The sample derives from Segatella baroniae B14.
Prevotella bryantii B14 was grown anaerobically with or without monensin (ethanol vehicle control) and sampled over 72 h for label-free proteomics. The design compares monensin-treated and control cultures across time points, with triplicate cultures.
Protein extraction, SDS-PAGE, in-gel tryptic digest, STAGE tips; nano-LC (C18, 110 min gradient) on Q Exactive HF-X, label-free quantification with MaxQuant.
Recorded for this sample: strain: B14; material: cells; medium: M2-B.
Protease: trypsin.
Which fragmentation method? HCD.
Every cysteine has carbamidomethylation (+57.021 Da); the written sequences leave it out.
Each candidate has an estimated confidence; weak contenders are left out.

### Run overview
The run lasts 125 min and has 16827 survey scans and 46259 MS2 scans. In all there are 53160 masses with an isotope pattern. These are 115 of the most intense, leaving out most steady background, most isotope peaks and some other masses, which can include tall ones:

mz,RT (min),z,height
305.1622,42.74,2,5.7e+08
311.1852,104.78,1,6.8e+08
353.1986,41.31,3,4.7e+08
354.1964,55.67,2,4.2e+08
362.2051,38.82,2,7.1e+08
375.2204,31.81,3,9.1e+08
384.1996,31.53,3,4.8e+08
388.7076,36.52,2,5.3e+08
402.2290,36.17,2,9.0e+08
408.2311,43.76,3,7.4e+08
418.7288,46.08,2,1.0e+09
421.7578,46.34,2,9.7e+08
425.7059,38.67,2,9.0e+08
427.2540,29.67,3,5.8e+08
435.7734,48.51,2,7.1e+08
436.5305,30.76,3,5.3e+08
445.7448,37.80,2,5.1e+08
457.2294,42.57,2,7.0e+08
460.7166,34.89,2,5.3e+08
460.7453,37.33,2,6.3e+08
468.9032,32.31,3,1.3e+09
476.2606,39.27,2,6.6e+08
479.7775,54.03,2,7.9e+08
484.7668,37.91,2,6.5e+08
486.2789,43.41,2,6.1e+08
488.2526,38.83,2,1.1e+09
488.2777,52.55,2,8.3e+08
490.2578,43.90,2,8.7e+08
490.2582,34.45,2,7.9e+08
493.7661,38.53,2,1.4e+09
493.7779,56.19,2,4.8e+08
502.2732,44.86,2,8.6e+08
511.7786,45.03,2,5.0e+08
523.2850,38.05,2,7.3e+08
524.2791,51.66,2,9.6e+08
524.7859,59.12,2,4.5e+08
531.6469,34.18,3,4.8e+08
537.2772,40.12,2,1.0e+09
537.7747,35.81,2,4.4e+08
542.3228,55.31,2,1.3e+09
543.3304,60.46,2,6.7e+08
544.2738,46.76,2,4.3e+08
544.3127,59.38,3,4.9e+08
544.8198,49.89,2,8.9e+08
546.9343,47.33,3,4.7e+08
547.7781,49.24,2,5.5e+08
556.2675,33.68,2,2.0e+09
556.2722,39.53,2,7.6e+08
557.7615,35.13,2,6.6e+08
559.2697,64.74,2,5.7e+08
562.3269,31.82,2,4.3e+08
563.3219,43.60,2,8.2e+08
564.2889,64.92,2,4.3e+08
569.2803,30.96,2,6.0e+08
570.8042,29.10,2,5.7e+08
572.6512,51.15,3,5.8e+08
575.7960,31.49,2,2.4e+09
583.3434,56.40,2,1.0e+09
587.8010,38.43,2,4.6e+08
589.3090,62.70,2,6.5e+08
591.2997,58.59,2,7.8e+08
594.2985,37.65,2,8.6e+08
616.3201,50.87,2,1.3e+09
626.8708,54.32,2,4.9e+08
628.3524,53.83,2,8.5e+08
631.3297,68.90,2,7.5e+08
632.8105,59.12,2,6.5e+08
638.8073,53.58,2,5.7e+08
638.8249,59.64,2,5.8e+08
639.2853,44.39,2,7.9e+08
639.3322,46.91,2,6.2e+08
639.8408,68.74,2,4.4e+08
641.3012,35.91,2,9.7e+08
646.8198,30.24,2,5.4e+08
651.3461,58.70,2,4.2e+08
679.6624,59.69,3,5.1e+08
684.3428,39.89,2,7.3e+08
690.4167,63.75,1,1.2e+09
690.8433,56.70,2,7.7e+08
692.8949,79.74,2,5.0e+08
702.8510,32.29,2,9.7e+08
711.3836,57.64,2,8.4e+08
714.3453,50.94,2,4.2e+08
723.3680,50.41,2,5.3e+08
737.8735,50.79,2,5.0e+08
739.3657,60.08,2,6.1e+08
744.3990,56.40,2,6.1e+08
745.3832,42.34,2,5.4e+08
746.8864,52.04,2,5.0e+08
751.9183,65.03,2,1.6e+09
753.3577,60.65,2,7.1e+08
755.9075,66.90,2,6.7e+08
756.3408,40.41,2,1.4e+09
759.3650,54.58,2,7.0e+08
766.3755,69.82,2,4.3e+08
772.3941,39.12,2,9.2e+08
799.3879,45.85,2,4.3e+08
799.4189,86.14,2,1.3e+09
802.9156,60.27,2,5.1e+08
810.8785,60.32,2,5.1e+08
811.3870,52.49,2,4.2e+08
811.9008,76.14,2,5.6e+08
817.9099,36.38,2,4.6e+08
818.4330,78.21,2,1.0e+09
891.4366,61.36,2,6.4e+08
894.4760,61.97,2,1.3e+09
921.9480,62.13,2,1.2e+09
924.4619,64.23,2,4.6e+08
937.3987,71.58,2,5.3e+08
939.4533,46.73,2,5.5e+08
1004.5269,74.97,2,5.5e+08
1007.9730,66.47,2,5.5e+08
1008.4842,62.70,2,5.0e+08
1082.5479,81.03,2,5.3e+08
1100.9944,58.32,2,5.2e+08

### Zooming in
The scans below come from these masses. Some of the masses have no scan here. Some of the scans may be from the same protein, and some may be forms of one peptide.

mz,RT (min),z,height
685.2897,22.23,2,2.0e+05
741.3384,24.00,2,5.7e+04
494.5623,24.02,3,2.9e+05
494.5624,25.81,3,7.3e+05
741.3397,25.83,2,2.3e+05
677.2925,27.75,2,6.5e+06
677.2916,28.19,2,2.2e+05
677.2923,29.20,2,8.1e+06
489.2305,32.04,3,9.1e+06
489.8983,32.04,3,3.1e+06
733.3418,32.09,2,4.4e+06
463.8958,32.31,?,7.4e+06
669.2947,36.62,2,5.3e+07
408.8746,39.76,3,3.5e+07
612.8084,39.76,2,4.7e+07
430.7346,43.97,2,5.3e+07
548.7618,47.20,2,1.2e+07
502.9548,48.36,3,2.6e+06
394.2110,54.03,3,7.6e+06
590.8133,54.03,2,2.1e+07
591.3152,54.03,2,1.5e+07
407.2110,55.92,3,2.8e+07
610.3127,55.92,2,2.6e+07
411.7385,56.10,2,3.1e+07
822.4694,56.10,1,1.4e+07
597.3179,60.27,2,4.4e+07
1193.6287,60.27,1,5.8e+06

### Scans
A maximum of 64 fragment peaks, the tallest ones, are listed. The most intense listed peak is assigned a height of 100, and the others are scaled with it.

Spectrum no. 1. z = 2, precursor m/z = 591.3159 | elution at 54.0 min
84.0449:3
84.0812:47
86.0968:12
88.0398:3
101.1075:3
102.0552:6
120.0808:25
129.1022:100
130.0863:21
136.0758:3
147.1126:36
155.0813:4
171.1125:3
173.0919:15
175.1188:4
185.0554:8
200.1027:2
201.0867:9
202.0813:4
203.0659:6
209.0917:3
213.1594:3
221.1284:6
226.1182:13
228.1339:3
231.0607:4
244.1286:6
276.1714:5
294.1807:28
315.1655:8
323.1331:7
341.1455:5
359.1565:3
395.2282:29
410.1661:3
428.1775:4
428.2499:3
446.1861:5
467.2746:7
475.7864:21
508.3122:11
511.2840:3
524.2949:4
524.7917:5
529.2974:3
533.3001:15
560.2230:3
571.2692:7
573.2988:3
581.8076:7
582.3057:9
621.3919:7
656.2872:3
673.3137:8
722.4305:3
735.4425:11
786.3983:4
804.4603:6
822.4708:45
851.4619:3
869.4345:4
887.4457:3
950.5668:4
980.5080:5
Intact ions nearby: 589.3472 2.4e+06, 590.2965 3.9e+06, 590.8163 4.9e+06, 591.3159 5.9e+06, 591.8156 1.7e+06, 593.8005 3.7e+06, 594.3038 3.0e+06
Rank 1: DDKSNLLTFK via the M+1 peak
Certainty: 99%
Alternative assignments: none
Peak annotations: 147.1126 y1 | 294.1807 y2 | 395.2282 y3 | 508.3122 y4 | 621.3919 y5 | 735.4425 y6 | 822.4708 y7 | 950.5668 y8 | 475.7864 y8(2+) | 533.3001 y9(2+) | 231.0607 b2 | 359.1565 b3 | 446.1861 b4 | 673.3137 b6 | 786.3983 b7 | 887.4457 b8 | 129.1022 y1-H2O | 130.0863 y1-NH3 | 276.1714 y2-H2O | 804.4603 y7-H2O | 467.2746 y8-NH3(2+) | 524.2949 y9-H2O(2+) | 524.7917 y9-NH3(2+) | 341.1455 b3-H2O | 428.1775 b4-H2O | 656.2872 b6-NH3 | 869.4345 b8-H2O | 88.0398 a1 | 203.0659 a2 | 581.8076 precursor-H2O(2+) | 582.3057 precursor-NH3(2+) | 202.0813 int. SN | 228.1339 int. NL | 244.1286 int. DK | 315.1655 int. SNL | 428.2499 int. SNLL | 84.0812 imm. K-NH3 | 86.0968 imm. L/I | 101.1075 imm. K | 120.0808 imm. F

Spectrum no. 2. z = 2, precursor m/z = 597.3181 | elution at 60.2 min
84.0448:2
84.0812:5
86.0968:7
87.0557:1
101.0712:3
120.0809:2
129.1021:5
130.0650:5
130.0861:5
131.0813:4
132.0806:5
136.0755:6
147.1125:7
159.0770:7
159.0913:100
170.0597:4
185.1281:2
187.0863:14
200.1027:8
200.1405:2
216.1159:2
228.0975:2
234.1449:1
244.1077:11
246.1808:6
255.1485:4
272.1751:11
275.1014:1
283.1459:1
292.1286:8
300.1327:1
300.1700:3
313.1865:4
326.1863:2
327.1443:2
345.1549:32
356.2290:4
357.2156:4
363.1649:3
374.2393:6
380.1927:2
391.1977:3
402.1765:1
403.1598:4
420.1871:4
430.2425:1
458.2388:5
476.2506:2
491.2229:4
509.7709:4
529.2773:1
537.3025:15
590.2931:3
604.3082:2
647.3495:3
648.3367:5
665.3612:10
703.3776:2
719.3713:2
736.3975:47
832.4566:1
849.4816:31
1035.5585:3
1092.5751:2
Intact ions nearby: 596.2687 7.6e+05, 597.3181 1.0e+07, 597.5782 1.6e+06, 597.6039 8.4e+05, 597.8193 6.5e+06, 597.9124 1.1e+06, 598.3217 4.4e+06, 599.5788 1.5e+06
Rank 1: TGWLAQYQVK
Certainty: 99%
Alternative assignments: none
Peak annotations: 147.1125 y1 | 246.1808 y2 | 374.2393 y3 | 537.3025 y4 | 665.3612 y5 | 736.3975 y6 | 849.4816 y7 | 1035.5585 y8 | 1092.5751 y9 | 159.0770 b2 | 345.1549 b3 | 458.2388 b4 | 529.2773 b5 | 129.1021 y1-H2O | 130.0861 y1-NH3 | 356.2290 y3-H2O | 357.2156 y3-NH3 | 648.3367 y5-NH3 | 719.3713 y6-NH3 | 832.4566 y7-NH3 | 509.7709 y8-NH3(2+) | 327.1443 b3-H2O | 131.0813 a2 | 430.2425 a4 | 185.1281 int. LA | 200.1027 int. AQ | 244.1077 int. GW | 272.1751 int. WL-CO | 292.1286 int. QY | 300.1700 int. WL | 313.1865 int. LAQ | 363.1649 int. AQY | 391.1977 int. YQV | 420.1871 int. QYQ | 476.2506 int. LAQY | 491.2229 int. AQYQ | 84.0448 imm. Q-NH3 | 84.0812 imm. K-NH3 | 86.0968 imm. L/I | 101.0712 imm. Q | 136.0755 imm. Y | 159.0913 imm. W

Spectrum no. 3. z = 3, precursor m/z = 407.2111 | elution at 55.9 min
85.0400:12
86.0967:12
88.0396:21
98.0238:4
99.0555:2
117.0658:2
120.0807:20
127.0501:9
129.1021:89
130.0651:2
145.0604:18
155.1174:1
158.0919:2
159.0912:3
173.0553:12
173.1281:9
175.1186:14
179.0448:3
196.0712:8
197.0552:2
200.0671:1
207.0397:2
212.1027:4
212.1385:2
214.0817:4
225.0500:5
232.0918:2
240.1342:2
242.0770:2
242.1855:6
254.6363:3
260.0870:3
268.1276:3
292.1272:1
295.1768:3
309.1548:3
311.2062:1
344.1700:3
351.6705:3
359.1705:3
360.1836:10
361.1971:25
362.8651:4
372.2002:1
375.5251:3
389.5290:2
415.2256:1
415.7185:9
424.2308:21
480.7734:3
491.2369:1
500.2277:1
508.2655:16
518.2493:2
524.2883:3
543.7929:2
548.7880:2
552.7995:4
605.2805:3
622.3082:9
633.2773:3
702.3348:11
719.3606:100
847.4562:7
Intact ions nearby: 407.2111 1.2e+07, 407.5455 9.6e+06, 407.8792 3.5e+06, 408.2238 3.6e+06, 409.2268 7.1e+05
Rank 1: DGSLKPNFWR
Certainty: 99%
Alternative assignments: none
Peak annotations: 175.1186 y1 | 361.1971 y2 | 508.2655 y3 | 254.6363 y3(2+) | 622.3082 y4 | 719.3606 y5 | 360.1836 y5(2+) | 847.4562 y6 | 424.2308 y6(2+) | 480.7734 y7(2+) | 524.2883 y8(2+) | 552.7995 y9(2+) | 173.0553 b2 | 260.0870 b3 | 158.0919 y1-NH3 | 344.1700 y2-NH3 | 491.2369 y3-NH3 | 605.2805 y4-NH3 | 702.3348 y5-NH3 | 351.6705 y5-NH3(2+) | 415.7185 y6-NH3(2+) | 543.7929 y9-H2O(2+) | 242.0770 b3-H2O | 88.0396 a1 | 145.0604 a2 | 232.0918 a3 | 212.1027 int. PN | 242.1855 int. LK | 359.1705 int. PNF | 86.0967 imm. L/I | 120.0807 imm. F | 159.0912 imm. W

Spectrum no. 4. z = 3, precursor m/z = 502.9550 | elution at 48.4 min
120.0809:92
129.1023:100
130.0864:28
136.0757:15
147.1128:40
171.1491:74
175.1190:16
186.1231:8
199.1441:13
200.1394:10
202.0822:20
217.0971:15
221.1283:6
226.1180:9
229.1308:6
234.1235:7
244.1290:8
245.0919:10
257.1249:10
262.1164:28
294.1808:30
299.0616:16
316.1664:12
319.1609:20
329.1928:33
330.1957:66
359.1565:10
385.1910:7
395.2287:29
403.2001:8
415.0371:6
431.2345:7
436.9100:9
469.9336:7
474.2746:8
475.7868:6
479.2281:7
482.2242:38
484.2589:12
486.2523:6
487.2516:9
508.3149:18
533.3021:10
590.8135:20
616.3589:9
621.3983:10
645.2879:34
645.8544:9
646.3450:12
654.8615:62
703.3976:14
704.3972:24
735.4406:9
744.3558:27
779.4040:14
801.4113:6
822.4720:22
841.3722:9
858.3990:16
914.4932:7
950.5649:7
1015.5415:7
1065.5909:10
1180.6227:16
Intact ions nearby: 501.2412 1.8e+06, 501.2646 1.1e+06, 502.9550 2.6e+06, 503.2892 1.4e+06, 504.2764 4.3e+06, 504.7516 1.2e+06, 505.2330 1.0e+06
Rank 1: VVKDDKSNLLTFK
Certainty: 99%
Alternative assignments: none
Peak annotations: 147.1128 y1 | 294.1808 y2 | 395.2287 y3 | 508.3149 y4 | 621.3983 y5 | 735.4406 y6 | 822.4720 y7 | 950.5649 y8 | 475.7868 y8(2+) | 1065.5909 y9 | 533.3021 y9(2+) | 1180.6227 y10 | 590.8135 y10(2+) | 654.8615 y11(2+) | 436.9100 y11(3+) | 704.3972 y12(2+) | 469.9336 y12(3+) | 199.1441 b2 | 129.1023 y1-H2O | 130.0864 y1-NH3 | 645.8544 y11-H2O(2+) | 646.3450 y11-NH3(2+) | 171.1491 a2 | 202.0822 int. SN | 244.1290 int. KD | 359.1565 int. KDD | 487.2516 int. KDDK | 120.0809 imm. F
Another precursor seems to contribute: FNVYYGDK, charge 2, m/z 503.24; its peaks: 262.1164 b2 | 319.1609 y3 | 482.2242 y4 | 645.2879 y5 | 744.3558 y6 | 858.3990 y7

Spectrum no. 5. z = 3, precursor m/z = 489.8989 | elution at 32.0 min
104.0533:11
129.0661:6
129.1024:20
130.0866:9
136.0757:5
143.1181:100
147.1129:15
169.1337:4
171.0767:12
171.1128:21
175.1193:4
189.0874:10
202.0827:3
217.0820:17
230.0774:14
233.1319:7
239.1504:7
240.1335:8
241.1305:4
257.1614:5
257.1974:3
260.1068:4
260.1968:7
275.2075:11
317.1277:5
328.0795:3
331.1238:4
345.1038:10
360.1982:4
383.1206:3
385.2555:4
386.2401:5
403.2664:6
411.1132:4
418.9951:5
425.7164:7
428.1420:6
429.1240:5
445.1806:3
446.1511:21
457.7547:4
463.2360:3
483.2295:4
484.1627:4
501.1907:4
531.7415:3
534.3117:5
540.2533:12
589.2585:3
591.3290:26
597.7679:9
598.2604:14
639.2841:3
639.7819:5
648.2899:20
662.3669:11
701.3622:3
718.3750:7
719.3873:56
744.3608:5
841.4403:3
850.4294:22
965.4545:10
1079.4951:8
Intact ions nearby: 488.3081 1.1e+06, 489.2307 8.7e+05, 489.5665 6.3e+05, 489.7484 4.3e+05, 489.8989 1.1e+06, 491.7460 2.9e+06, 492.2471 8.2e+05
Rank 1: AVTDNDMGAGMQKK via the M+2 peak
Certainty: 99%
Alternative assignments: none
Peak annotations: 147.1129 y1 | 275.2075 y2 | 403.2664 y3 | 534.3117 y4 | 591.3290 y5 | 662.3669 y6 | 719.3873 y7 | 360.1982 y7(2+) | 850.4294 y8 | 425.7164 y8(2+) | 965.4545 y9 | 483.2295 y9(2+) | 1079.4951 y10 | 540.2533 y10(2+) | 597.7679 y11(2+) | 648.2899 y12(2+) | 171.1128 b2 | 129.1024 y1-H2O | 130.0866 y1-NH3 | 257.1974 y2-H2O | 385.2555 y3-H2O | 386.2401 y3-NH3 | 531.7415 y10-NH3(2+) | 589.2585 y11-NH3(2+) | 639.2841 y12-H2O(2+) | 639.7819 y12-NH3(2+) | 143.1181 a2 | 129.0661 int. GA | 189.0874 int. TD-CO | 202.0827 int. DN-CO | 217.0820 int. TD | 230.0774 int. DN | 257.1614 int. QK | 260.1068 int. MQ | 317.1277 int. GMQ | 331.1238 int. TDN | 345.1038 int. DND | 446.1511 int. TDND | 104.0533 imm. M

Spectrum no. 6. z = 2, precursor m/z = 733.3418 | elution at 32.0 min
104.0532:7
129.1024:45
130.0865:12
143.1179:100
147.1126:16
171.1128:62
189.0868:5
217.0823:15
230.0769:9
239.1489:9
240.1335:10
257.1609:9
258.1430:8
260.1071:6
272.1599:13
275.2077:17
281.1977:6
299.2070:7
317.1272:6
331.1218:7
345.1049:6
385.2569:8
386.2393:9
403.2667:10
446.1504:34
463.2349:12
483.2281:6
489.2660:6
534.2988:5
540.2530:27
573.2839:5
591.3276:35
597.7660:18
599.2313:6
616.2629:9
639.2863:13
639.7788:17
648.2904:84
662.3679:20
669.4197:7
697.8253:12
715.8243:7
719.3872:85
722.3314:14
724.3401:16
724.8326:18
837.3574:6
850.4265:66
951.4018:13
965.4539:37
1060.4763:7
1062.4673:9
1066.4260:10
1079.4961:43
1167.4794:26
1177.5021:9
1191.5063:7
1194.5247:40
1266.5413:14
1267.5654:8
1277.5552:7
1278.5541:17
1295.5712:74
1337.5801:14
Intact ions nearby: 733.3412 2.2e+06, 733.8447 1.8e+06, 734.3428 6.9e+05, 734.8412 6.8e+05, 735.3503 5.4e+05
Rank 1: AVTDNDMGAGMQKK
Certainty: 99%
Alternative assignments: none
Peak annotations: 147.1126 y1 | 275.2077 y2 | 403.2667 y3 | 591.3276 y5 | 662.3679 y6 | 719.3872 y7 | 850.4265 y8 | 965.4539 y9 | 483.2281 y9(2+) | 1079.4961 y10 | 540.2530 y10(2+) | 1194.5247 y11 | 597.7660 y11(2+) | 1295.5712 y12 | 648.2904 y12(2+) | 697.8253 y13(2+) | 171.1128 b2 | 272.1599 b3 | 616.2629 b6 | 129.1024 y1-H2O | 130.0865 y1-NH3 | 385.2569 y3-H2O | 386.2393 y3-NH3 | 1062.4673 y10-NH3 | 1177.5021 y11-NH3 | 1277.5552 y12-H2O | 1278.5541 y12-NH3 | 639.2863 y12-H2O(2+) | 639.7788 y12-NH3(2+) | 599.2313 b6-NH3 | 143.1179 a2 | 724.3401 precursor-H2O(2+) | 724.8326 precursor-NH3(2+) | 189.0868 int. TD-CO | 217.0823 int. TD | 230.0769 int. DN | 257.1609 int. QK | 260.1071 int. MQ | 317.1272 int. GMQ | 345.1049 int. DND | 446.1504 int. TDND | 104.0532 imm. M

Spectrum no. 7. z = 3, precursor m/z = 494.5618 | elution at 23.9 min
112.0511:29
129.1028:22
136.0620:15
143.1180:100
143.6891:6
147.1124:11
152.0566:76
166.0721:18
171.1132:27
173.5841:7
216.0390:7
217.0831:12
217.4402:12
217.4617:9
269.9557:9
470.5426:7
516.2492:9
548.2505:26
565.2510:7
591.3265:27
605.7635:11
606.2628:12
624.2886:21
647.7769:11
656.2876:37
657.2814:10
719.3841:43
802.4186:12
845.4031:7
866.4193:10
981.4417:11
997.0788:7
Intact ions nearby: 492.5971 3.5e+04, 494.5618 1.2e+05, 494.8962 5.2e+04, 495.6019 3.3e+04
Compared with scan 6, this peptide measures about 15.99 Da heavier. Shared peaks include that scan's b2, y1, y5 and y7. Moved by the same mass, divided by the ion's charge: that scan's y8 to 866.4193, y9 to 981.4417, y10(2+) to 548.2505, y11(2+) to 605.7635, y12(2+) to 656.2876.
Rank 1: AVTDNDM[Oxidation]GAGMQKK
Certainty: 99%
Alternative assignments: none
Peak annotations: 147.1124 y1 | 591.3265 y5 | 719.3841 y7 | 866.4193 y8 | 981.4417 y9 | 548.2505 y10(2+) | 605.7635 y11(2+) | 656.2876 y12(2+) | 171.1132 b2 | 129.1028 y1-H2O | 802.4186 y8-CH4SO | 516.2492 y10-CH4SO(2+) | 624.2886 y12-CH4SO(2+) | 647.7769 y12-NH3(2+) | 143.1180 a2 | 217.0831 int. TD | 606.2628 y11(2+)+i

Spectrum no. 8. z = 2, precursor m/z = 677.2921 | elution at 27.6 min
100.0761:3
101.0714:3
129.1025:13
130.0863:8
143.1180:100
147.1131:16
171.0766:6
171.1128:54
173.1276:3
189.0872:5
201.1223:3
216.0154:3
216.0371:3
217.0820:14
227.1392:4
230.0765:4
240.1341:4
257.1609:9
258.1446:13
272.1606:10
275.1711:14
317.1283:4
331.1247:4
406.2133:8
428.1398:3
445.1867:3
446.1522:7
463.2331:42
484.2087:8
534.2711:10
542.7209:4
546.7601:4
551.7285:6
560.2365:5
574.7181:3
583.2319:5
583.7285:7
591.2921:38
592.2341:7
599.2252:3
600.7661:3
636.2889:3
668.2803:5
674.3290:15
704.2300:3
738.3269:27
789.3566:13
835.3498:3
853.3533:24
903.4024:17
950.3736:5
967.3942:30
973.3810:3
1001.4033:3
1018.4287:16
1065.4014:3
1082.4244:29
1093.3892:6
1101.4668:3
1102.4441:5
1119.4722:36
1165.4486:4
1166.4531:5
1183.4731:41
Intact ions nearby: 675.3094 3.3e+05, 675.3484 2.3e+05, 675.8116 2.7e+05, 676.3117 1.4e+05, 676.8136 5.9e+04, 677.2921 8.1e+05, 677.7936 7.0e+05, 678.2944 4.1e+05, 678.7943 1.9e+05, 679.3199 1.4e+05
Compared with scan 7, this peptide measures about 128.09 Da lighter. Recurring here: that scan's b2 and y1. Shifted by that mass, divided by the ion's charge: that scan's y5 to 463.2331 (y4 here), y7 to 591.2921 (y6 here), y8 to 738.3269 (y7 here), y9 to 853.3533 (y8 here), y12(2+) to 592.2341 (y11(2+) here).
Rank 1: AVTDNDM[Oxidation]GAGMQK
Certainty: 99%
Alternative assignments: none
Peak annotations: 147.1131 y1 | 275.1711 y2 | 406.2133 y3 | 463.2331 y4 | 534.2711 y5 | 591.2921 y6 | 738.3269 y7 | 853.3533 y8 | 967.3942 y9 | 1082.4244 y10 | 1183.4731 y11 | 592.2341 y11(2+) | 171.1128 b2 | 272.1606 b3 | 129.1025 y1-H2O | 130.0863 y1-NH3 | 257.1609 y2-H2O | 258.1446 y2-NH3 | 674.3290 y7-CH4SO | 789.3566 y8-CH4SO | 835.3498 y8-H2O | 903.4024 y9-CH4SO | 950.3736 y9-NH3 | 1018.4287 y10-CH4SO | 1065.4014 y10-NH3 | 1119.4722 y11-CH4SO | 1166.4531 y11-NH3 | 560.2365 y11-CH4SO(2+) | 583.2319 y11-H2O(2+) | 583.7285 y11-NH3(2+) | 599.2252 b6-NH3 | 143.1180 a2 | 173.1276 int. VT-CO | 189.0872 int. TD-CO | 201.1223 int. VT | 217.0820 int. TD | 230.0765 int. DN | 317.1283 int. GMQ | 331.1247 int. TDN | 446.1522 int. TDND | 101.0714 imm. Q

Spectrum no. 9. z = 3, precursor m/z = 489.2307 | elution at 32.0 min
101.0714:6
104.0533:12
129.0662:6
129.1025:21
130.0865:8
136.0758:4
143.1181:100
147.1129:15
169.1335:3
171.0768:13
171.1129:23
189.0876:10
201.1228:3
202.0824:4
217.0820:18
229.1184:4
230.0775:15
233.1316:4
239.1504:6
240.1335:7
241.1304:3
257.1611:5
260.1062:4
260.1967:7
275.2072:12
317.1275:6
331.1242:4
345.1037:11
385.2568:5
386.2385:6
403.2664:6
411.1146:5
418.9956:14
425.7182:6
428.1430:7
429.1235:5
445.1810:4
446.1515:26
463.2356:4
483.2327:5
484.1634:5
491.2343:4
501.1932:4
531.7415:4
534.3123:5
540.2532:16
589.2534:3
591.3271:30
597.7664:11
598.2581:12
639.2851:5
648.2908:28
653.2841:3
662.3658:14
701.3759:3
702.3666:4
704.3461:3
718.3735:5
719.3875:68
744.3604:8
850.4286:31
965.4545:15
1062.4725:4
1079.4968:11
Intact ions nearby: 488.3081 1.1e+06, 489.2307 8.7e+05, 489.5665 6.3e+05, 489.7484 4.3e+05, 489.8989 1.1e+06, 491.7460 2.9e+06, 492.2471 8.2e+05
The same neutral mass as scan 6, in a different charge state and at about the same time. Shared peaks include that scan's y7, y8, y9, y9(2+), y10, y10(2+), y11(2+) and y12(2+).
Rank 1: AVTDNDMGAGMQKK
Certainty: 99%
Alternative assignments: none
Peak annotations: 147.1129 y1 | 275.2072 y2 | 403.2664 y3 | 534.3123 y4 | 591.3271 y5 | 662.3658 y6 | 719.3875 y7 | 850.4286 y8 | 425.7182 y8(2+) | 965.4545 y9 | 483.2327 y9(2+) | 1079.4968 y10 | 540.2532 y10(2+) | 597.7664 y11(2+) | 648.2908 y12(2+) | 171.1129 b2 | 129.1025 y1-H2O | 130.0865 y1-NH3 | 385.2568 y3-H2O | 386.2385 y3-NH3 | 702.3666 y7-NH3 | 1062.4725 y10-NH3 | 531.7415 y10-NH3(2+) | 589.2534 y11-NH3(2+) | 639.2851 y12-H2O(2+) | 143.1181 a2 | 129.0662 int. GA | 189.0876 int. TD-CO | 201.1228 int. VT | 202.0824 int. DN-CO | 217.0820 int. TD | 230.0775 int. DN | 257.1611 int. QK | 260.1062 int. MQ | 317.1275 int. GMQ | 331.1242 int. TDN | 345.1037 int. DND | 446.1515 int. TDND | 101.0714 imm. Q | 104.0533 imm. M

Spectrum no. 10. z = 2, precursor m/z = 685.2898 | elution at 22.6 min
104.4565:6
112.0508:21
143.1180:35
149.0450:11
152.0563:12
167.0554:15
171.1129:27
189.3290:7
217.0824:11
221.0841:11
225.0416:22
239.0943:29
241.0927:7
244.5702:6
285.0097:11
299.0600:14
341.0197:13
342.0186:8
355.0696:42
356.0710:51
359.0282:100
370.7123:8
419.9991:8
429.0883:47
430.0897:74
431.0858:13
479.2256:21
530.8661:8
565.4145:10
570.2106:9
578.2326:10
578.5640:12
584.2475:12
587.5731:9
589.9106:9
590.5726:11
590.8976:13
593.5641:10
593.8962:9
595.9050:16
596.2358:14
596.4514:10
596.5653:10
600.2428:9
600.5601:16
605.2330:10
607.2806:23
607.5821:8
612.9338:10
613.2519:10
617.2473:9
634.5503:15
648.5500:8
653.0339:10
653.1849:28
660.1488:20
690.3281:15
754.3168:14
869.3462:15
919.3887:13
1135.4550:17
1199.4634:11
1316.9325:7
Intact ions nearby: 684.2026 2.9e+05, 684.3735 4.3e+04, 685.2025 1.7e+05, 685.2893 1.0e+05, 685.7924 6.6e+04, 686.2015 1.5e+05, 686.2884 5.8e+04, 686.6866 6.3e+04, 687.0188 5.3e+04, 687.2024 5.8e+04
Against scan 8, the neutral mass is about 16.00 Da heavier. Recurring here: scan 8's b2. Moved by the same mass: scan 8's y4 to 479.2256, y6 to 607.2806, y7 to 754.3168, y8 to 869.3462, y11 to 1199.4634.
Rank 1: AVTDNDM[Oxidation]GAGM[Oxidation]QK
Certainty: 90%
Alternative assignments: none
Peak annotations: 479.2256 y4 | 607.2806 y6 | 754.3168 y7 | 869.3462 y8 | 1199.4634 y11 | 600.2428 y11(2+) | 171.1129 b2 | 919.3887 y9-CH4SO | 143.1180 a2

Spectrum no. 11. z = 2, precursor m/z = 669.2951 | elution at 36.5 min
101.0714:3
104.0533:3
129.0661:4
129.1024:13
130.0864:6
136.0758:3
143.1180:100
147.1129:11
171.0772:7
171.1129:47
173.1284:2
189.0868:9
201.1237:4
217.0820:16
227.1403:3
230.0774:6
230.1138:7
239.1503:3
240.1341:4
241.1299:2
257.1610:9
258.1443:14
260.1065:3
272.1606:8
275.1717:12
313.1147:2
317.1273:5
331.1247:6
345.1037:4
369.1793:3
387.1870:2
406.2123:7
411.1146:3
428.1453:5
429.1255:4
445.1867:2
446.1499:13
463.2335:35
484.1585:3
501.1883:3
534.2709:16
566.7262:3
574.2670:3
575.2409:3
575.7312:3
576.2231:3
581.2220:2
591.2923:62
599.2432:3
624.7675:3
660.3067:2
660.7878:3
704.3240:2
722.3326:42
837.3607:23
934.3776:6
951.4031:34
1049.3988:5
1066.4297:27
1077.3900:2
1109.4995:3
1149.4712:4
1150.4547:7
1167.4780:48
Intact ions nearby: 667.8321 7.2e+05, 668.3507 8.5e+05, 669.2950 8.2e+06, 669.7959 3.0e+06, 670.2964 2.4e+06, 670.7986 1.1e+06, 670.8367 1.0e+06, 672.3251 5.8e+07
Compared with scan 8, the neutral mass is about 15.99 Da lighter. The peaks in common include that scan's b2, b3, y1, y2, y3, y4, y5 and y6. Moved by the same mass: that scan's y7 to 722.3326, y8 to 837.3607, y9 to 951.4031, y10 to 1066.4297, y11 to 1167.4780.
Rank 1: AVTDNDMGAGMQK
Certainty: 99%
Alternative assignments: none
Peak annotations: 147.1129 y1 | 275.1717 y2 | 406.2123 y3 | 463.2335 y4 | 534.2709 y5 | 591.2923 y6 | 722.3326 y7 | 837.3607 y8 | 951.4031 y9 | 1066.4297 y10 | 1167.4780 y11 | 171.1129 b2 | 272.1606 b3 | 387.1870 b4 | 129.1024 y1-H2O | 130.0864 y1-NH3 | 257.1610 y2-H2O | 258.1443 y2-NH3 | 574.2670 y6-NH3 | 934.3776 y9-NH3 | 1049.3988 y10-NH3 | 1149.4712 y11-H2O | 1150.4547 y11-NH3 | 575.2409 y11-H2O(2+) | 575.7312 y11-NH3(2+) | 624.7675 y12-H2O(2+) | 369.1793 b4-H2O | 143.1180 a2 | 660.7878 precursor-NH3(2+) | 129.0661 int. GA | 173.1284 int. VT-CO | 189.0868 int. TD-CO | 201.1237 int. VT | 217.0820 int. TD | 230.0774 int. DN | 260.1065 int. MQ | 313.1147 int. TDN-H2O | 317.1273 int. GMQ | 331.1247 int. TDN | 345.1037 int. DND | 446.1499 int. TDND | 101.0714 imm. Q | 104.0533 imm. M

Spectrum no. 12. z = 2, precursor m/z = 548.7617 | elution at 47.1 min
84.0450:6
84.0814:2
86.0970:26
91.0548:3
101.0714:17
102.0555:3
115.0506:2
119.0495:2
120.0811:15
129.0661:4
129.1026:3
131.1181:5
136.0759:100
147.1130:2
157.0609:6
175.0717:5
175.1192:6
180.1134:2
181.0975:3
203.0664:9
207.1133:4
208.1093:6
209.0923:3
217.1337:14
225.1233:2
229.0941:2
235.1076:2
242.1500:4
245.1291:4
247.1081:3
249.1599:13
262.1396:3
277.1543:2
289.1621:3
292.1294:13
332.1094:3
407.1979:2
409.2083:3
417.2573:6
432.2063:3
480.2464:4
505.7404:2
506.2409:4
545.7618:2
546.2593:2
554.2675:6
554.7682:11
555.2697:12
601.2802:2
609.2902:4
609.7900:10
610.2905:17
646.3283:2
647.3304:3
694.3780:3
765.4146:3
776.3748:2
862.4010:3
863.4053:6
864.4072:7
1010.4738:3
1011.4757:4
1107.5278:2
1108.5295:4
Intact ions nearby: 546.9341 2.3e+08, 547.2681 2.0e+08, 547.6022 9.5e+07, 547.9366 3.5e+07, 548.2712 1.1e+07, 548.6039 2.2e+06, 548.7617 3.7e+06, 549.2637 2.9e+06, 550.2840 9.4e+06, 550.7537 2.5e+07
Rank 1: SDEATIAFDK
Certainty: 99%
Alternative assignments: none
Peak annotations: 147.1130 y1 | 262.1396 y2 | 409.2083 y3 | 480.2464 y4 | 694.3780 y6 | 765.4146 y7 | 203.0664 b2 | 332.1094 b3 | 129.1026 y1-H2O | 175.0717 a2 | 84.0450 imm. E-H2O | 84.0814 imm. K-NH3 | 86.0970 imm. L/I | 102.0555 imm. E | 120.0811 imm. F

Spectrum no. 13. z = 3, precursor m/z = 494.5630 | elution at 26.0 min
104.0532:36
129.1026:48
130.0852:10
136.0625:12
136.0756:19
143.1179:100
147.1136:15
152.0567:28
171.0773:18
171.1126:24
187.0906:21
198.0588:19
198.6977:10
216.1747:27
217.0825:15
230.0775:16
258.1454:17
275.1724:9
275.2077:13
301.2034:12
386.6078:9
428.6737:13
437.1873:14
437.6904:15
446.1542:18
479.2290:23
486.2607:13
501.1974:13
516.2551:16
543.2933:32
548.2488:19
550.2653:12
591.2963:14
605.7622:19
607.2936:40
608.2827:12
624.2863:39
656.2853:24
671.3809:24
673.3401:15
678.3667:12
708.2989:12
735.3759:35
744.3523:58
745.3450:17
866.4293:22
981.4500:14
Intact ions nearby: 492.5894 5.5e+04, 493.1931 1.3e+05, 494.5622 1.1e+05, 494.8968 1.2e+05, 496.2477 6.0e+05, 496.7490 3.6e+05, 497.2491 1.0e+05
Same precursor as scan 7, but 2 min later. A modification may sit on another residue here, which would move the fragments between the two sites. Shared peaks include that scan's b2, y1, y8, y9, y10(2+), y11(2+) and y12(2+).
Rank 1: AVTDNDMGAGM[Oxidation]QKK
Certainty: 99%
Alternative assignments: none
Peak annotations: 147.1136 y1 | 275.2077 y2 | 678.3667 y6 | 735.3759 y7 | 866.4293 y8 | 981.4500 y9 | 548.2488 y10(2+) | 605.7622 y11(2+) | 656.2853 y12(2+) | 171.1126 b2 | 129.1026 y1-H2O | 130.0852 y1-NH3 | 671.3809 y7-CH4SO | 624.2863 y12-CH4SO(2+) | 143.1179 a2 | 446.1542 int. TDND | 104.0532 imm. M

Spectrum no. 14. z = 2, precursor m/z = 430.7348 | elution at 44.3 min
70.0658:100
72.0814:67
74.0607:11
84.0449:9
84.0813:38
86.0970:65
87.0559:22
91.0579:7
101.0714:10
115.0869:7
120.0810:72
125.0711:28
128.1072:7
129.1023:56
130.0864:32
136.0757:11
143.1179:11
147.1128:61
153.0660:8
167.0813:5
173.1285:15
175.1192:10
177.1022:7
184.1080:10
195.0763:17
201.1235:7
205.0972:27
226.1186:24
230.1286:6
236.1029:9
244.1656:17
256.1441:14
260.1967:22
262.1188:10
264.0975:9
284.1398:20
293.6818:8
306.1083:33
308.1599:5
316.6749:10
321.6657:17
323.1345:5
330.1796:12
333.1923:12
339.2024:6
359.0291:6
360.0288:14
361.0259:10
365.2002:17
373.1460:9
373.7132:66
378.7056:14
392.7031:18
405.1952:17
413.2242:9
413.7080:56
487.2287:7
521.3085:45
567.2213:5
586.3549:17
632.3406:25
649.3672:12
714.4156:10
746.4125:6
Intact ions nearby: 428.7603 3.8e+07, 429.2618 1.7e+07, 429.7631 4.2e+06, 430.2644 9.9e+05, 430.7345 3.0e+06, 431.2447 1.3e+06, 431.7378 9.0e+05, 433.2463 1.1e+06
Rank 1: NPQFNLK
Certainty: 99%
Alternative assignments: none
Peak annotations: 147.1128 y1 | 260.1967 y2 | 521.3085 y4 | 649.3672 y5 | 746.4125 y6 | 373.7132 y6(2+) | 487.2287 b4 | 129.1023 y1-H2O | 130.0864 y1-NH3 | 632.3406 y5-NH3 | 316.6749 y5-NH3(2+) | 365.2002 y6-NH3(2+) | 195.0763 b2-NH3 | 323.1345 b3-NH3 | 87.0559 a1 | 184.1080 a2 | 226.1186 int. PQ | 262.1188 int. FN | 70.0658 imm. P | 84.0449 imm. Q-NH3 | 84.0813 imm. K-NH3 | 86.0970 imm. L/I | 101.0714 imm. Q | 120.0810 imm. F

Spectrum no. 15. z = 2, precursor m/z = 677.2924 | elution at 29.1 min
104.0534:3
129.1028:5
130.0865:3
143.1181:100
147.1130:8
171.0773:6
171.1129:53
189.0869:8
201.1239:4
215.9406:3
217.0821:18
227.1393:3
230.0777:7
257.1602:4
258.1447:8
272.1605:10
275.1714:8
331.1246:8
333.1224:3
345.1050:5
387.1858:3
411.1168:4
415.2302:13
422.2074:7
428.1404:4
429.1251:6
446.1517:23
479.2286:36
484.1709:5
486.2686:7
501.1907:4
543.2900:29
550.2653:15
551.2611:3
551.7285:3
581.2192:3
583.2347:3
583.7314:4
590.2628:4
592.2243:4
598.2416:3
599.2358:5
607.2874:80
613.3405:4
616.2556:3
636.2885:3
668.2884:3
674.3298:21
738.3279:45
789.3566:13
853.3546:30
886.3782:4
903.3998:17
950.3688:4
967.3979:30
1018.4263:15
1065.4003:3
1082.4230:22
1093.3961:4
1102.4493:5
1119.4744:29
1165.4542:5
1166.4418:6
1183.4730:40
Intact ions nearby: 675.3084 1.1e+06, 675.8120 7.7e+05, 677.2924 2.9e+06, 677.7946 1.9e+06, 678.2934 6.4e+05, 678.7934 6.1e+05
Same precursor as scan 8. A modification may sit on another residue here, which would move the fragments between the two sites. The peaks in common include scan 8's b3, y1, y2, y7, y8, y9, y10 and y11.
Rank 1: AVTDNDMGAGM[Oxidation]QK
Certainty: 99%
Alternative assignments: none
Peak annotations: 147.1130 y1 | 275.1714 y2 | 422.2074 y3 | 479.2286 y4 | 550.2653 y5 | 607.2874 y6 | 738.3279 y7 | 853.3546 y8 | 967.3979 y9 | 1082.4230 y10 | 1183.4730 y11 | 171.1129 b2 | 272.1605 b3 | 387.1858 b4 | 616.2556 b6 | 129.1028 y1-H2O | 130.0865 y1-NH3 | 257.1602 y2-H2O | 258.1447 y2-NH3 | 415.2302 y4-CH4SO | 486.2686 y5-CH4SO | 543.2900 y6-CH4SO | 590.2628 y6-NH3 | 674.3298 y7-CH4SO | 789.3566 y8-CH4SO | 903.3998 y9-CH4SO | 950.3688 y9-NH3 | 1018.4263 y10-CH4SO | 1065.4003 y10-NH3 | 1119.4744 y11-CH4SO | 1165.4542 y11-H2O | 1166.4418 y11-NH3 | 583.2347 y11-H2O(2+) | 583.7314 y11-NH3(2+) | 598.2416 b6-H2O | 599.2358 b6-NH3 | 143.1181 a2 | 668.2884 precursor-H2O(2+) | 189.0869 int. TD-CO | 201.1239 int. VT | 217.0821 int. TD | 230.0777 int. DN | 331.1246 int. TDN | 333.1224 int. GM[Oxidation]Q | 345.1050 int. DND | 446.1517 int. TDND | 104.0534 imm. M

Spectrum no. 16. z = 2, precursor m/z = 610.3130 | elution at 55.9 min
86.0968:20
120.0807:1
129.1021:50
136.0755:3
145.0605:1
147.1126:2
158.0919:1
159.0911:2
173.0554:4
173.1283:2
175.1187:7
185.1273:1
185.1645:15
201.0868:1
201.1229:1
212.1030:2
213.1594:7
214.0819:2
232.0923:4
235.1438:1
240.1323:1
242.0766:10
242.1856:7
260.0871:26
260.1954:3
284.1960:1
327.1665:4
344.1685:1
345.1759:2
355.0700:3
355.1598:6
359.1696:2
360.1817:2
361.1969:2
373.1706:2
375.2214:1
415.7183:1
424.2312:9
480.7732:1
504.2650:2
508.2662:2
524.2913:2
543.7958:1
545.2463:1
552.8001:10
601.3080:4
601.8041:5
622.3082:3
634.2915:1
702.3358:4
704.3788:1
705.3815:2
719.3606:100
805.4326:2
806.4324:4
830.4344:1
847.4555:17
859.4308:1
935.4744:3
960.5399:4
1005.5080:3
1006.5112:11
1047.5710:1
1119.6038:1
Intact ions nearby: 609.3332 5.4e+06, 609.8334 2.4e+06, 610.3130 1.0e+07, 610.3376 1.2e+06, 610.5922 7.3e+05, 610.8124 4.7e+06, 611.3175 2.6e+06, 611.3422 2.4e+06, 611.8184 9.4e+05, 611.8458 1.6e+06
Same neutral mass as scan 3, in a different charge state and at about the same time. The peaks in common include that scan's y4, y5, y5(2+), y6, y6(2+), y7(2+), y8(2+) and y9(2+).
Rank 1: DGSLKPNFWR
Certainty: 99%
Alternative assignments: none
Peak annotations: 175.1187 y1 | 361.1969 y2 | 508.2662 y3 | 622.3082 y4 | 719.3606 y5 | 360.1817 y5(2+) | 847.4555 y6 | 424.2312 y6(2+) | 960.5399 y7 | 480.7732 y7(2+) | 1047.5710 y8 | 524.2913 y8(2+) | 552.8001 y9(2+) | 173.0554 b2 | 260.0871 b3 | 373.1706 b4 | 859.4308 b8 | 158.0919 y1-NH3 | 344.1685 y2-NH3 | 702.3358 y5-NH3 | 830.4344 y6-NH3 | 415.7183 y6-NH3(2+) | 543.7958 y9-H2O(2+) | 242.0766 b3-H2O | 355.1598 b4-H2O | 145.0605 a2 | 232.0923 a3 | 345.1759 a4 | 601.3080 precursor-H2O(2+) | 601.8041 precursor-NH3(2+) | 173.1283 int. SL-CO | 201.1229 int. SL | 212.1030 int. PN | 242.1856 int. LK | 359.1696 int. PNF | 545.2463 int. PNFW | 86.0968 imm. L/I | 120.0807 imm. F | 159.0911 imm. W
Another precursor seems to contribute: VLAETSIEDLK, charge 2, m/z 609.33; its peaks: 147.1126 y1 | 213.1594 b2 | 260.1954 y2 | 284.1960 b3 | 375.2214 y3 | 504.2650 y4 | 704.3788 y6 | 805.4326 y7 | 1005.5080 y9

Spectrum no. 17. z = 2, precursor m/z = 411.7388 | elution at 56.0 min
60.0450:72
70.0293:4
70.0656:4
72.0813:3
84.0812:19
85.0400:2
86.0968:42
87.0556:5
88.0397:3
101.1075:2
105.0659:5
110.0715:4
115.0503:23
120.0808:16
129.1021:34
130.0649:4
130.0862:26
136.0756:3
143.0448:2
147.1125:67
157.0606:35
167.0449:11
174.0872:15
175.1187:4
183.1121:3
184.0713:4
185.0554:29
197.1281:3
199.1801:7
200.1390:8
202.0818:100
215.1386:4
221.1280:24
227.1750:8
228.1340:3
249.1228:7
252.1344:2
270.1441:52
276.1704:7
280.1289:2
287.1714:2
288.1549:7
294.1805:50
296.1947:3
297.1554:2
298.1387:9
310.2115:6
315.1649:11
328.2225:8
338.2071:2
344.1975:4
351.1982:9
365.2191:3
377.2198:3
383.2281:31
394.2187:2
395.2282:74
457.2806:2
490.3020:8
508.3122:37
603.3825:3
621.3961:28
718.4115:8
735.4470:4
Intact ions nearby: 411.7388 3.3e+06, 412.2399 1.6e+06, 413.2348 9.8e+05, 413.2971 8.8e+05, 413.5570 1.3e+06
Relative to scan 4, this peptide measures about 684.38 Da lighter. Recurring here: that scan's y1, y2, y3, y4 and y5.
Rank 1: SNLLTFK
Certainty: 99%
Alternative assignments: none
Peak annotations: 147.1125 y1 | 294.1805 y2 | 395.2282 y3 | 508.3122 y4 | 621.3961 y5 | 202.0818 b2 | 315.1649 b3 | 129.1021 y1-H2O | 130.0862 y1-NH3 | 276.1704 y2-H2O | 377.2198 y3-H2O | 490.3020 y4-H2O | 603.3825 y5-H2O | 718.4115 y6-NH3 | 184.0713 b2-H2O | 185.0554 b2-NH3 | 297.1554 b3-H2O | 298.1387 b3-NH3 | 60.0450 a1 | 174.0872 a2 | 287.1714 a3 | 197.1281 int. LT-H2O | 199.1801 int. LL-CO | 200.1390 int. NL-CO | 215.1386 int. LT | 221.1280 int. TF-CO | 227.1750 int. LL | 228.1340 int. NL | 249.1228 int. TF | 310.2115 int. LLT-H2O | 328.2225 int. LLT | 84.0812 imm. K-NH3 | 86.0968 imm. L/I | 87.0556 imm. N | 101.1075 imm. K | 120.0808 imm. F

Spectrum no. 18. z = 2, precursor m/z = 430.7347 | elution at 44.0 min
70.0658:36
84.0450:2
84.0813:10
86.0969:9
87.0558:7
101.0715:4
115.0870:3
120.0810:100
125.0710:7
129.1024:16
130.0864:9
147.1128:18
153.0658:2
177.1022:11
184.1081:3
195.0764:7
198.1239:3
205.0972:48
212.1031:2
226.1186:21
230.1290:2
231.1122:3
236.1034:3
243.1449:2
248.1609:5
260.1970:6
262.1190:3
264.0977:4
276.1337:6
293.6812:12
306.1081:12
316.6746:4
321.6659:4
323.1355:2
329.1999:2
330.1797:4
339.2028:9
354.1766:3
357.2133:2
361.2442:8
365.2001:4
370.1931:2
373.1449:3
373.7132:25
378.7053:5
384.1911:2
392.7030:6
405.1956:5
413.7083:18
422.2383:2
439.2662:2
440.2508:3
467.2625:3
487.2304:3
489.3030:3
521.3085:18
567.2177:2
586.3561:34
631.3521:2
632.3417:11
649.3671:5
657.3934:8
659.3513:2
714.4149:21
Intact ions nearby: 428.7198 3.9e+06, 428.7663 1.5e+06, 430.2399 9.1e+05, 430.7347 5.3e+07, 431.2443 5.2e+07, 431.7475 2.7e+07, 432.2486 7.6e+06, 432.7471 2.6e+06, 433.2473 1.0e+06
Same precursor as scan 14 and at about the same time. Recurring here: scan 14's b4, y1, y2, y4, y5 and y6(2+).
Rank 1: NPQFNLK
Certainty: 99%
Alternative assignments: none
Peak annotations: 147.1128 y1 | 260.1970 y2 | 521.3085 y4 | 649.3671 y5 | 373.7132 y6(2+) | 212.1031 b2 | 487.2304 b4 | 129.1024 y1-H2O | 130.0864 y1-NH3 | 357.2133 y3-NH3 | 632.3417 y5-NH3 | 316.6746 y5-NH3(2+) | 365.2001 y6-NH3(2+) | 195.0764 b2-NH3 | 323.1355 b3-NH3 | 87.0558 a1 | 184.1081 a2 | 198.1239 int. PQ-CO | 226.1186 int. PQ | 262.1190 int. FN | 70.0658 imm. P | 84.0450 imm. Q-NH3 | 84.0813 imm. K-NH3 | 86.0969 imm. L/I | 101.0715 imm. Q | 120.0810 imm. F
Another precursor seems to contribute: FGAPQITK, charge 2, m/z 431.24; its peaks: 205.0972 b2 | 248.1609 y2 | 276.1337 b3 | 361.2442 y3 | 489.3030 y4 | 586.3561 y5 | 657.3934 y6 | 714.4149 y7

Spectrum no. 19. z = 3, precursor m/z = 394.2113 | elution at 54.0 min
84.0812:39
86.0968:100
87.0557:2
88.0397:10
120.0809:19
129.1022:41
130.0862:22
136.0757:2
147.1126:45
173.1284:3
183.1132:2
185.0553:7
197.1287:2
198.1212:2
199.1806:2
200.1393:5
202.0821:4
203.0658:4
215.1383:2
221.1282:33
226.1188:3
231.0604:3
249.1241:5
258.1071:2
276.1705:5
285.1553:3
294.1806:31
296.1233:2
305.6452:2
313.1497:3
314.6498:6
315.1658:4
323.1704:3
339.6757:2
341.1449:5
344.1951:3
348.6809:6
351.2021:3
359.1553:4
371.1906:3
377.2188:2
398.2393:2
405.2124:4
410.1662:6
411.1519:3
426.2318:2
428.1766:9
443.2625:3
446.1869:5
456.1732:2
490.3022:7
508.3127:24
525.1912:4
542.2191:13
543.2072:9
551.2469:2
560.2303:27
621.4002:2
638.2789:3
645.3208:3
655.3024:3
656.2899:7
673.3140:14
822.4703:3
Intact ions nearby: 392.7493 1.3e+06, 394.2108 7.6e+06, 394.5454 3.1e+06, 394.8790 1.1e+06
Against scan 4, the neutral mass is about 326.23 Da lighter. Shared peaks include scan 4's y1, y2, y4, y5 and y7.
Rank 1: DDKSNLLTFK
Certainty: 99%
Alternative assignments: none
Peak annotations: 147.1126 y1 | 294.1806 y2 | 508.3127 y4 | 621.4002 y5 | 822.4703 y7 | 231.0604 b2 | 359.1553 b3 | 446.1869 b4 | 560.2303 b5 | 673.3140 b6 | 129.1022 y1-H2O | 130.0862 y1-NH3 | 276.1705 y2-H2O | 377.2188 y3-H2O | 490.3022 y4-H2O | 341.1449 b3-H2O | 428.1766 b4-H2O | 542.2191 b5-H2O | 543.2072 b5-NH3 | 655.3024 b6-H2O | 656.2899 b6-NH3 | 88.0397 a1 | 203.0658 a2 | 645.3208 a6 | 197.1287 int. LT-H2O | 202.0821 int. SN | 215.1383 int. LT | 221.1282 int. TF-CO | 249.1241 int. TF | 315.1658 int. SNL | 443.2625 int. KSNL | 84.0812 imm. K-NH3 | 86.0968 imm. L/I | 87.0557 imm. N | 120.0809 imm. F

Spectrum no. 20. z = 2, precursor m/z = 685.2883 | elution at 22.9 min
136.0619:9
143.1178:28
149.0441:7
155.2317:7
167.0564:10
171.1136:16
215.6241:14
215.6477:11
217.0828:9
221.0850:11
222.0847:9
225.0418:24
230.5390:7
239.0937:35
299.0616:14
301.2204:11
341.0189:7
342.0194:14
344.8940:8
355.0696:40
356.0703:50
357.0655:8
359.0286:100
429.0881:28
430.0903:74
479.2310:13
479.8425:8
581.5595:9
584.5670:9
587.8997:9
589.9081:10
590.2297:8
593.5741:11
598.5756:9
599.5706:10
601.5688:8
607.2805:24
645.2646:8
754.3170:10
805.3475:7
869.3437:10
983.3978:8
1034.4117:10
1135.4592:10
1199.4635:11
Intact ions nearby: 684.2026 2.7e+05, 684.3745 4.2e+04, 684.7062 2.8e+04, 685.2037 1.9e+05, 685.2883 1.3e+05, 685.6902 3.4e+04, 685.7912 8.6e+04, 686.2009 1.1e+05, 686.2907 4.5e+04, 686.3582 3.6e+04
Same precursor as scan 10 and at about the same time. Shared peaks include that scan's b2, y4, y6, y7, y8 and y11.
Rank 1: AVTDNDM[Oxidation]GAGM[Oxidation]QK
Certainty: 99%
Alternative assignments: none
Peak annotations: 479.2310 y4 | 607.2805 y6 | 754.3170 y7 | 869.3437 y8 | 983.3978 y9 | 1199.4635 y11 | 171.1136 b2 | 805.3475 y8-CH4SO | 1034.4117 y10-CH4SO | 1135.4592 y11-CH4SO | 143.1178 a2

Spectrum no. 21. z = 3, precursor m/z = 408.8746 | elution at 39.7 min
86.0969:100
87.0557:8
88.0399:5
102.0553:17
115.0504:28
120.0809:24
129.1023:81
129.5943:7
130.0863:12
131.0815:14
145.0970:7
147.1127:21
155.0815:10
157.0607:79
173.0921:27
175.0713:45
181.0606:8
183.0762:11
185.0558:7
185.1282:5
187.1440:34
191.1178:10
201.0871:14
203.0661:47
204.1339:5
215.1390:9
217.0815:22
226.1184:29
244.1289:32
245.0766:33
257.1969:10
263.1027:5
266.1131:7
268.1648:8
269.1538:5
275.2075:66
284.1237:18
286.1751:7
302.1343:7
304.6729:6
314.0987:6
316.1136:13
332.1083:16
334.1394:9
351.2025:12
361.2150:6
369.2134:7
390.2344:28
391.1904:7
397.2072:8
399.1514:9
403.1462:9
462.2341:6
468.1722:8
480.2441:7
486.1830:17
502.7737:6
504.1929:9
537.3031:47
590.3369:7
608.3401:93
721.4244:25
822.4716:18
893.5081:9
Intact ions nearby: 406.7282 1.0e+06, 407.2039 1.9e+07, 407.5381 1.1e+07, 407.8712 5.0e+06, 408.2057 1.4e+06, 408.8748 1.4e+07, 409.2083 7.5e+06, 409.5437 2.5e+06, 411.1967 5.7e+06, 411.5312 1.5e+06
Against scan 12, this peptide measures about 128.09 Da heavier. Shared peaks include scan 12's b2, b3 and y1. Shifted by that mass: scan 12's y2 to 390.2344 (y3 here), y3 to 537.3031 (y4 here), y4 to 608.3401 (y5 here), y6 to 822.4716 (y7 here), y7 to 893.5081 (y8 here).
Rank 1: SDEATIAFDKK
Certainty: 99%
Alternative assignments: none
Peak annotations: 147.1127 y1 | 275.2075 y2 | 390.2344 y3 | 537.3031 y4 | 269.1538 y4(2+) | 608.3401 y5 | 304.6729 y5(2+) | 721.4244 y6 | 361.2150 y6(2+) | 822.4716 y7 | 893.5081 y8 | 203.0661 b2 | 332.1083 b3 | 403.1462 b4 | 504.1929 b5 | 129.1023 y1-H2O | 130.0863 y1-NH3 | 257.1969 y2-H2O | 129.5943 y2-NH3(2+) | 502.7737 y9-H2O(2+) | 185.0558 b2-H2O | 314.0987 b3-H2O | 486.1830 b5-H2O | 175.0713 a2 | 145.0970 int. AT-CO | 155.0815 int. AT-H2O | 173.0921 int. AT | 183.0762 int. EA-H2O | 185.1282 int. IA | 187.1440 int. TI-CO | 201.0871 int. EA | 215.1390 int. TI | 217.0815 int. DE-CO | 244.1289 int. DK | 245.0766 int. DE | 263.1027 int. FD | 268.1648 int. ATI-H2O | 284.1237 int. EAT-H2O | 286.1751 int. ATI | 302.1343 int. EAT | 316.1136 int. DEA | 334.1394 int. AFD | 462.2341 int. AFDK | 86.0969 imm. L/I | 88.0399 imm. D | 102.0553 imm. E | 120.0809 imm. F

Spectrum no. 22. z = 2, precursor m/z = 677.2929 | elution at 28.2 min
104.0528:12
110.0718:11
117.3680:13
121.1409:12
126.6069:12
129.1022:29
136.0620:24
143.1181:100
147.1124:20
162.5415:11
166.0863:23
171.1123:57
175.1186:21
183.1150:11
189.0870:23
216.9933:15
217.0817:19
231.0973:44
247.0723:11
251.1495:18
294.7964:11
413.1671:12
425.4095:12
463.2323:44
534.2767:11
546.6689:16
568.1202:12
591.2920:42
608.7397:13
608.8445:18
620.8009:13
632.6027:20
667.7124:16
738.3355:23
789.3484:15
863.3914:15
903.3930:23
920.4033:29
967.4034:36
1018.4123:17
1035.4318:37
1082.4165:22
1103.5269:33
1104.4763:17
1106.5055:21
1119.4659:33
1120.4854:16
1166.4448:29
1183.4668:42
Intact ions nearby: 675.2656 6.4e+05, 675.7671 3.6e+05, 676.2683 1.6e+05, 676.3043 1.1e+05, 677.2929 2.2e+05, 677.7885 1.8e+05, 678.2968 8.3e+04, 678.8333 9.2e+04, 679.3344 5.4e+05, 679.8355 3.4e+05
The same precursor as scan 15. A modification may sit on another residue here, which would move the fragments between the two sites. Shared peaks include that scan's b2, y1, y7, y9, y10 and y11.
Rank 1: AVTDNDM[Oxidation]GAGMQK
Certainty: 99%
Alternative assignments: none
Peak annotations: 147.1124 y1 | 463.2323 y4 | 534.2767 y5 | 591.2920 y6 | 738.3355 y7 | 967.4034 y9 | 1082.4165 y10 | 1183.4668 y11 | 171.1123 b2 | 129.1022 y1-H2O | 903.3930 y9-CH4SO | 1119.4659 y11-CH4SO | 1166.4448 y11-NH3 | 143.1181 a2 | 104.0528 imm. M

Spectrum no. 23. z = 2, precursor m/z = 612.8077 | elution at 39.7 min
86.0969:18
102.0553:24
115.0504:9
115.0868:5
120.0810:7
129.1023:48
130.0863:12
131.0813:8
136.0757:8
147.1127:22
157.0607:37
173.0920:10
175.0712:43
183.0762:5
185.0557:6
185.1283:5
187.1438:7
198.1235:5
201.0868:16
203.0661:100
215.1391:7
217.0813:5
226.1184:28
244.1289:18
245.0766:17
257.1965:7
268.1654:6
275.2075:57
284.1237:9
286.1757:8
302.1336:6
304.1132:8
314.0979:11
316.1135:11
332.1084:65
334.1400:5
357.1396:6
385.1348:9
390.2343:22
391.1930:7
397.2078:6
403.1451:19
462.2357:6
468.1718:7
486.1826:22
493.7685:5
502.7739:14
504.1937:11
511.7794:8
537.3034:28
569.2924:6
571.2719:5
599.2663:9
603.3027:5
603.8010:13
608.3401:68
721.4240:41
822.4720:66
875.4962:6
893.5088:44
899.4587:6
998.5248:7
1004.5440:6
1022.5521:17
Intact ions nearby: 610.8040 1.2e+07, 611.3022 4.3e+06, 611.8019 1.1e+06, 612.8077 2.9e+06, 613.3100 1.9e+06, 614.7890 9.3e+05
Same neutral mass as scan 21, in a different charge state and at about the same time. The peaks in common include that scan's y1, y2, y3, y4, y5, y6, y7 and y8.
Rank 1: SDEATIAFDKK
Certainty: 99%
Alternative assignments: none
Peak annotations: 147.1127 y1 | 275.2075 y2 | 390.2343 y3 | 537.3034 y4 | 608.3401 y5 | 721.4240 y6 | 822.4720 y7 | 893.5088 y8 | 1022.5521 y9 | 511.7794 y9(2+) | 569.2924 y10(2+) | 203.0661 b2 | 332.1084 b3 | 403.1451 b4 | 504.1937 b5 | 129.1023 y1-H2O | 130.0863 y1-NH3 | 257.1965 y2-H2O | 875.4962 y8-H2O | 1004.5440 y9-H2O | 502.7739 y9-H2O(2+) | 185.0557 b2-H2O | 314.0979 b3-H2O | 385.1348 b4-H2O | 486.1826 b5-H2O | 599.2663 b6-H2O | 175.0712 a2 | 304.1132 a3 | 603.8010 precursor-H2O(2+) | 173.0920 int. AT | 183.0762 int. EA-H2O | 185.1283 int. IA | 187.1438 int. TI-CO | 201.0868 int. EA | 215.1391 int. TI | 217.0813 int. DE-CO | 244.1289 int. DK | 245.0766 int. DE | 268.1654 int. ATI-H2O | 284.1237 int. EAT-H2O | 286.1757 int. ATI | 302.1336 int. EAT | 316.1135 int. DEA | 334.1400 int. AFD | 462.2357 int. AFDK | 86.0969 imm. L/I | 102.0553 imm. E | 120.0810 imm. F

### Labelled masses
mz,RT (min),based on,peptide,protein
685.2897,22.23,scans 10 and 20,AVTDNDM[Oxidation]GAGM[Oxidation]QK,Beta-galactosidase (D8DW02)
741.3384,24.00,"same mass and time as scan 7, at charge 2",AVTDNDM[Oxidation]GAGMQKK,Beta-galactosidase (D8DW02)
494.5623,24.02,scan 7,AVTDNDM[Oxidation]GAGMQKK,Beta-galactosidase (D8DW02)
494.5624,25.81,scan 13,AVTDNDMGAGM[Oxidation]QKK,Beta-galactosidase (D8DW02)
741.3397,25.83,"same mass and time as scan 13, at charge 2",AVTDNDMGAGM[Oxidation]QKK,Beta-galactosidase (D8DW02)
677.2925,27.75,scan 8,AVTDNDM[Oxidation]GAGMQK,Beta-galactosidase (D8DW02)
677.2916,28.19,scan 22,AVTDNDM[Oxidation]GAGMQK,Beta-galactosidase (D8DW02)
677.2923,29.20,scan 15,AVTDNDMGAGM[Oxidation]QK,Beta-galactosidase (D8DW02)
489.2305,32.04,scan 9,AVTDNDMGAGMQKK,Beta-galactosidase (D8DW02)
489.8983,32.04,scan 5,AVTDNDMGAGMQKK via the M+2 peak,Beta-galactosidase (D8DW02)
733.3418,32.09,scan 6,AVTDNDMGAGMQKK,Beta-galactosidase (D8DW02)
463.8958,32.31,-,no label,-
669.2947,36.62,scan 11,AVTDNDMGAGMQK,Beta-galactosidase (D8DW02)
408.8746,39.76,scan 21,SDEATIAFDKK,Beta-galactosidase (D8DW02)
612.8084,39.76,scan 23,SDEATIAFDKK,Beta-galactosidase (D8DW02)
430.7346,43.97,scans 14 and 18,NPQFNLK,Beta-galactosidase (D8DW02)
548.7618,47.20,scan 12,SDEATIAFDK,Beta-galactosidase (D8DW02)
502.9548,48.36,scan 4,VVKDDKSNLLTFK,Beta-galactosidase (D8DW02)
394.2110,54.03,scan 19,DDKSNLLTFK,Beta-galactosidase (D8DW02)
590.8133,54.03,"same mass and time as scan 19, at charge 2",DDKSNLLTFK,Beta-galactosidase (D8DW02)
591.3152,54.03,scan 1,DDKSNLLTFK via the M+1 peak,Beta-galactosidase (D8DW02)
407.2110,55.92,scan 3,DGSLKPNFWR,Beta-galactosidase (D8DW02)
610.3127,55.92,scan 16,DGSLKPNFWR,Beta-galactosidase (D8DW02)
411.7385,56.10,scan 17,SNLLTFK,Beta-galactosidase (D8DW02)
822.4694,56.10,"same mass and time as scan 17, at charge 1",SNLLTFK,Beta-galactosidase (D8DW02)
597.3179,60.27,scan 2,TGWLAQYQVK,Beta-galactosidase (D8DW02)
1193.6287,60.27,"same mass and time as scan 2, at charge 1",TGWLAQYQVK,Beta-galactosidase (D8DW02)

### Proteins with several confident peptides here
- Scans 1, 2, 3, 4, 5, 6, 7, 8, 9, 10, 11, 12, 13, 14, 15, 16, 17, 18, 19, 20, 21, 22 and 23: 10 peptides of Beta-galactosidase (PBR_1723, D8DW02, Segatella baroniae). These scans cover residues 770-803, 811-834 and 840-846 of its 1064 residues.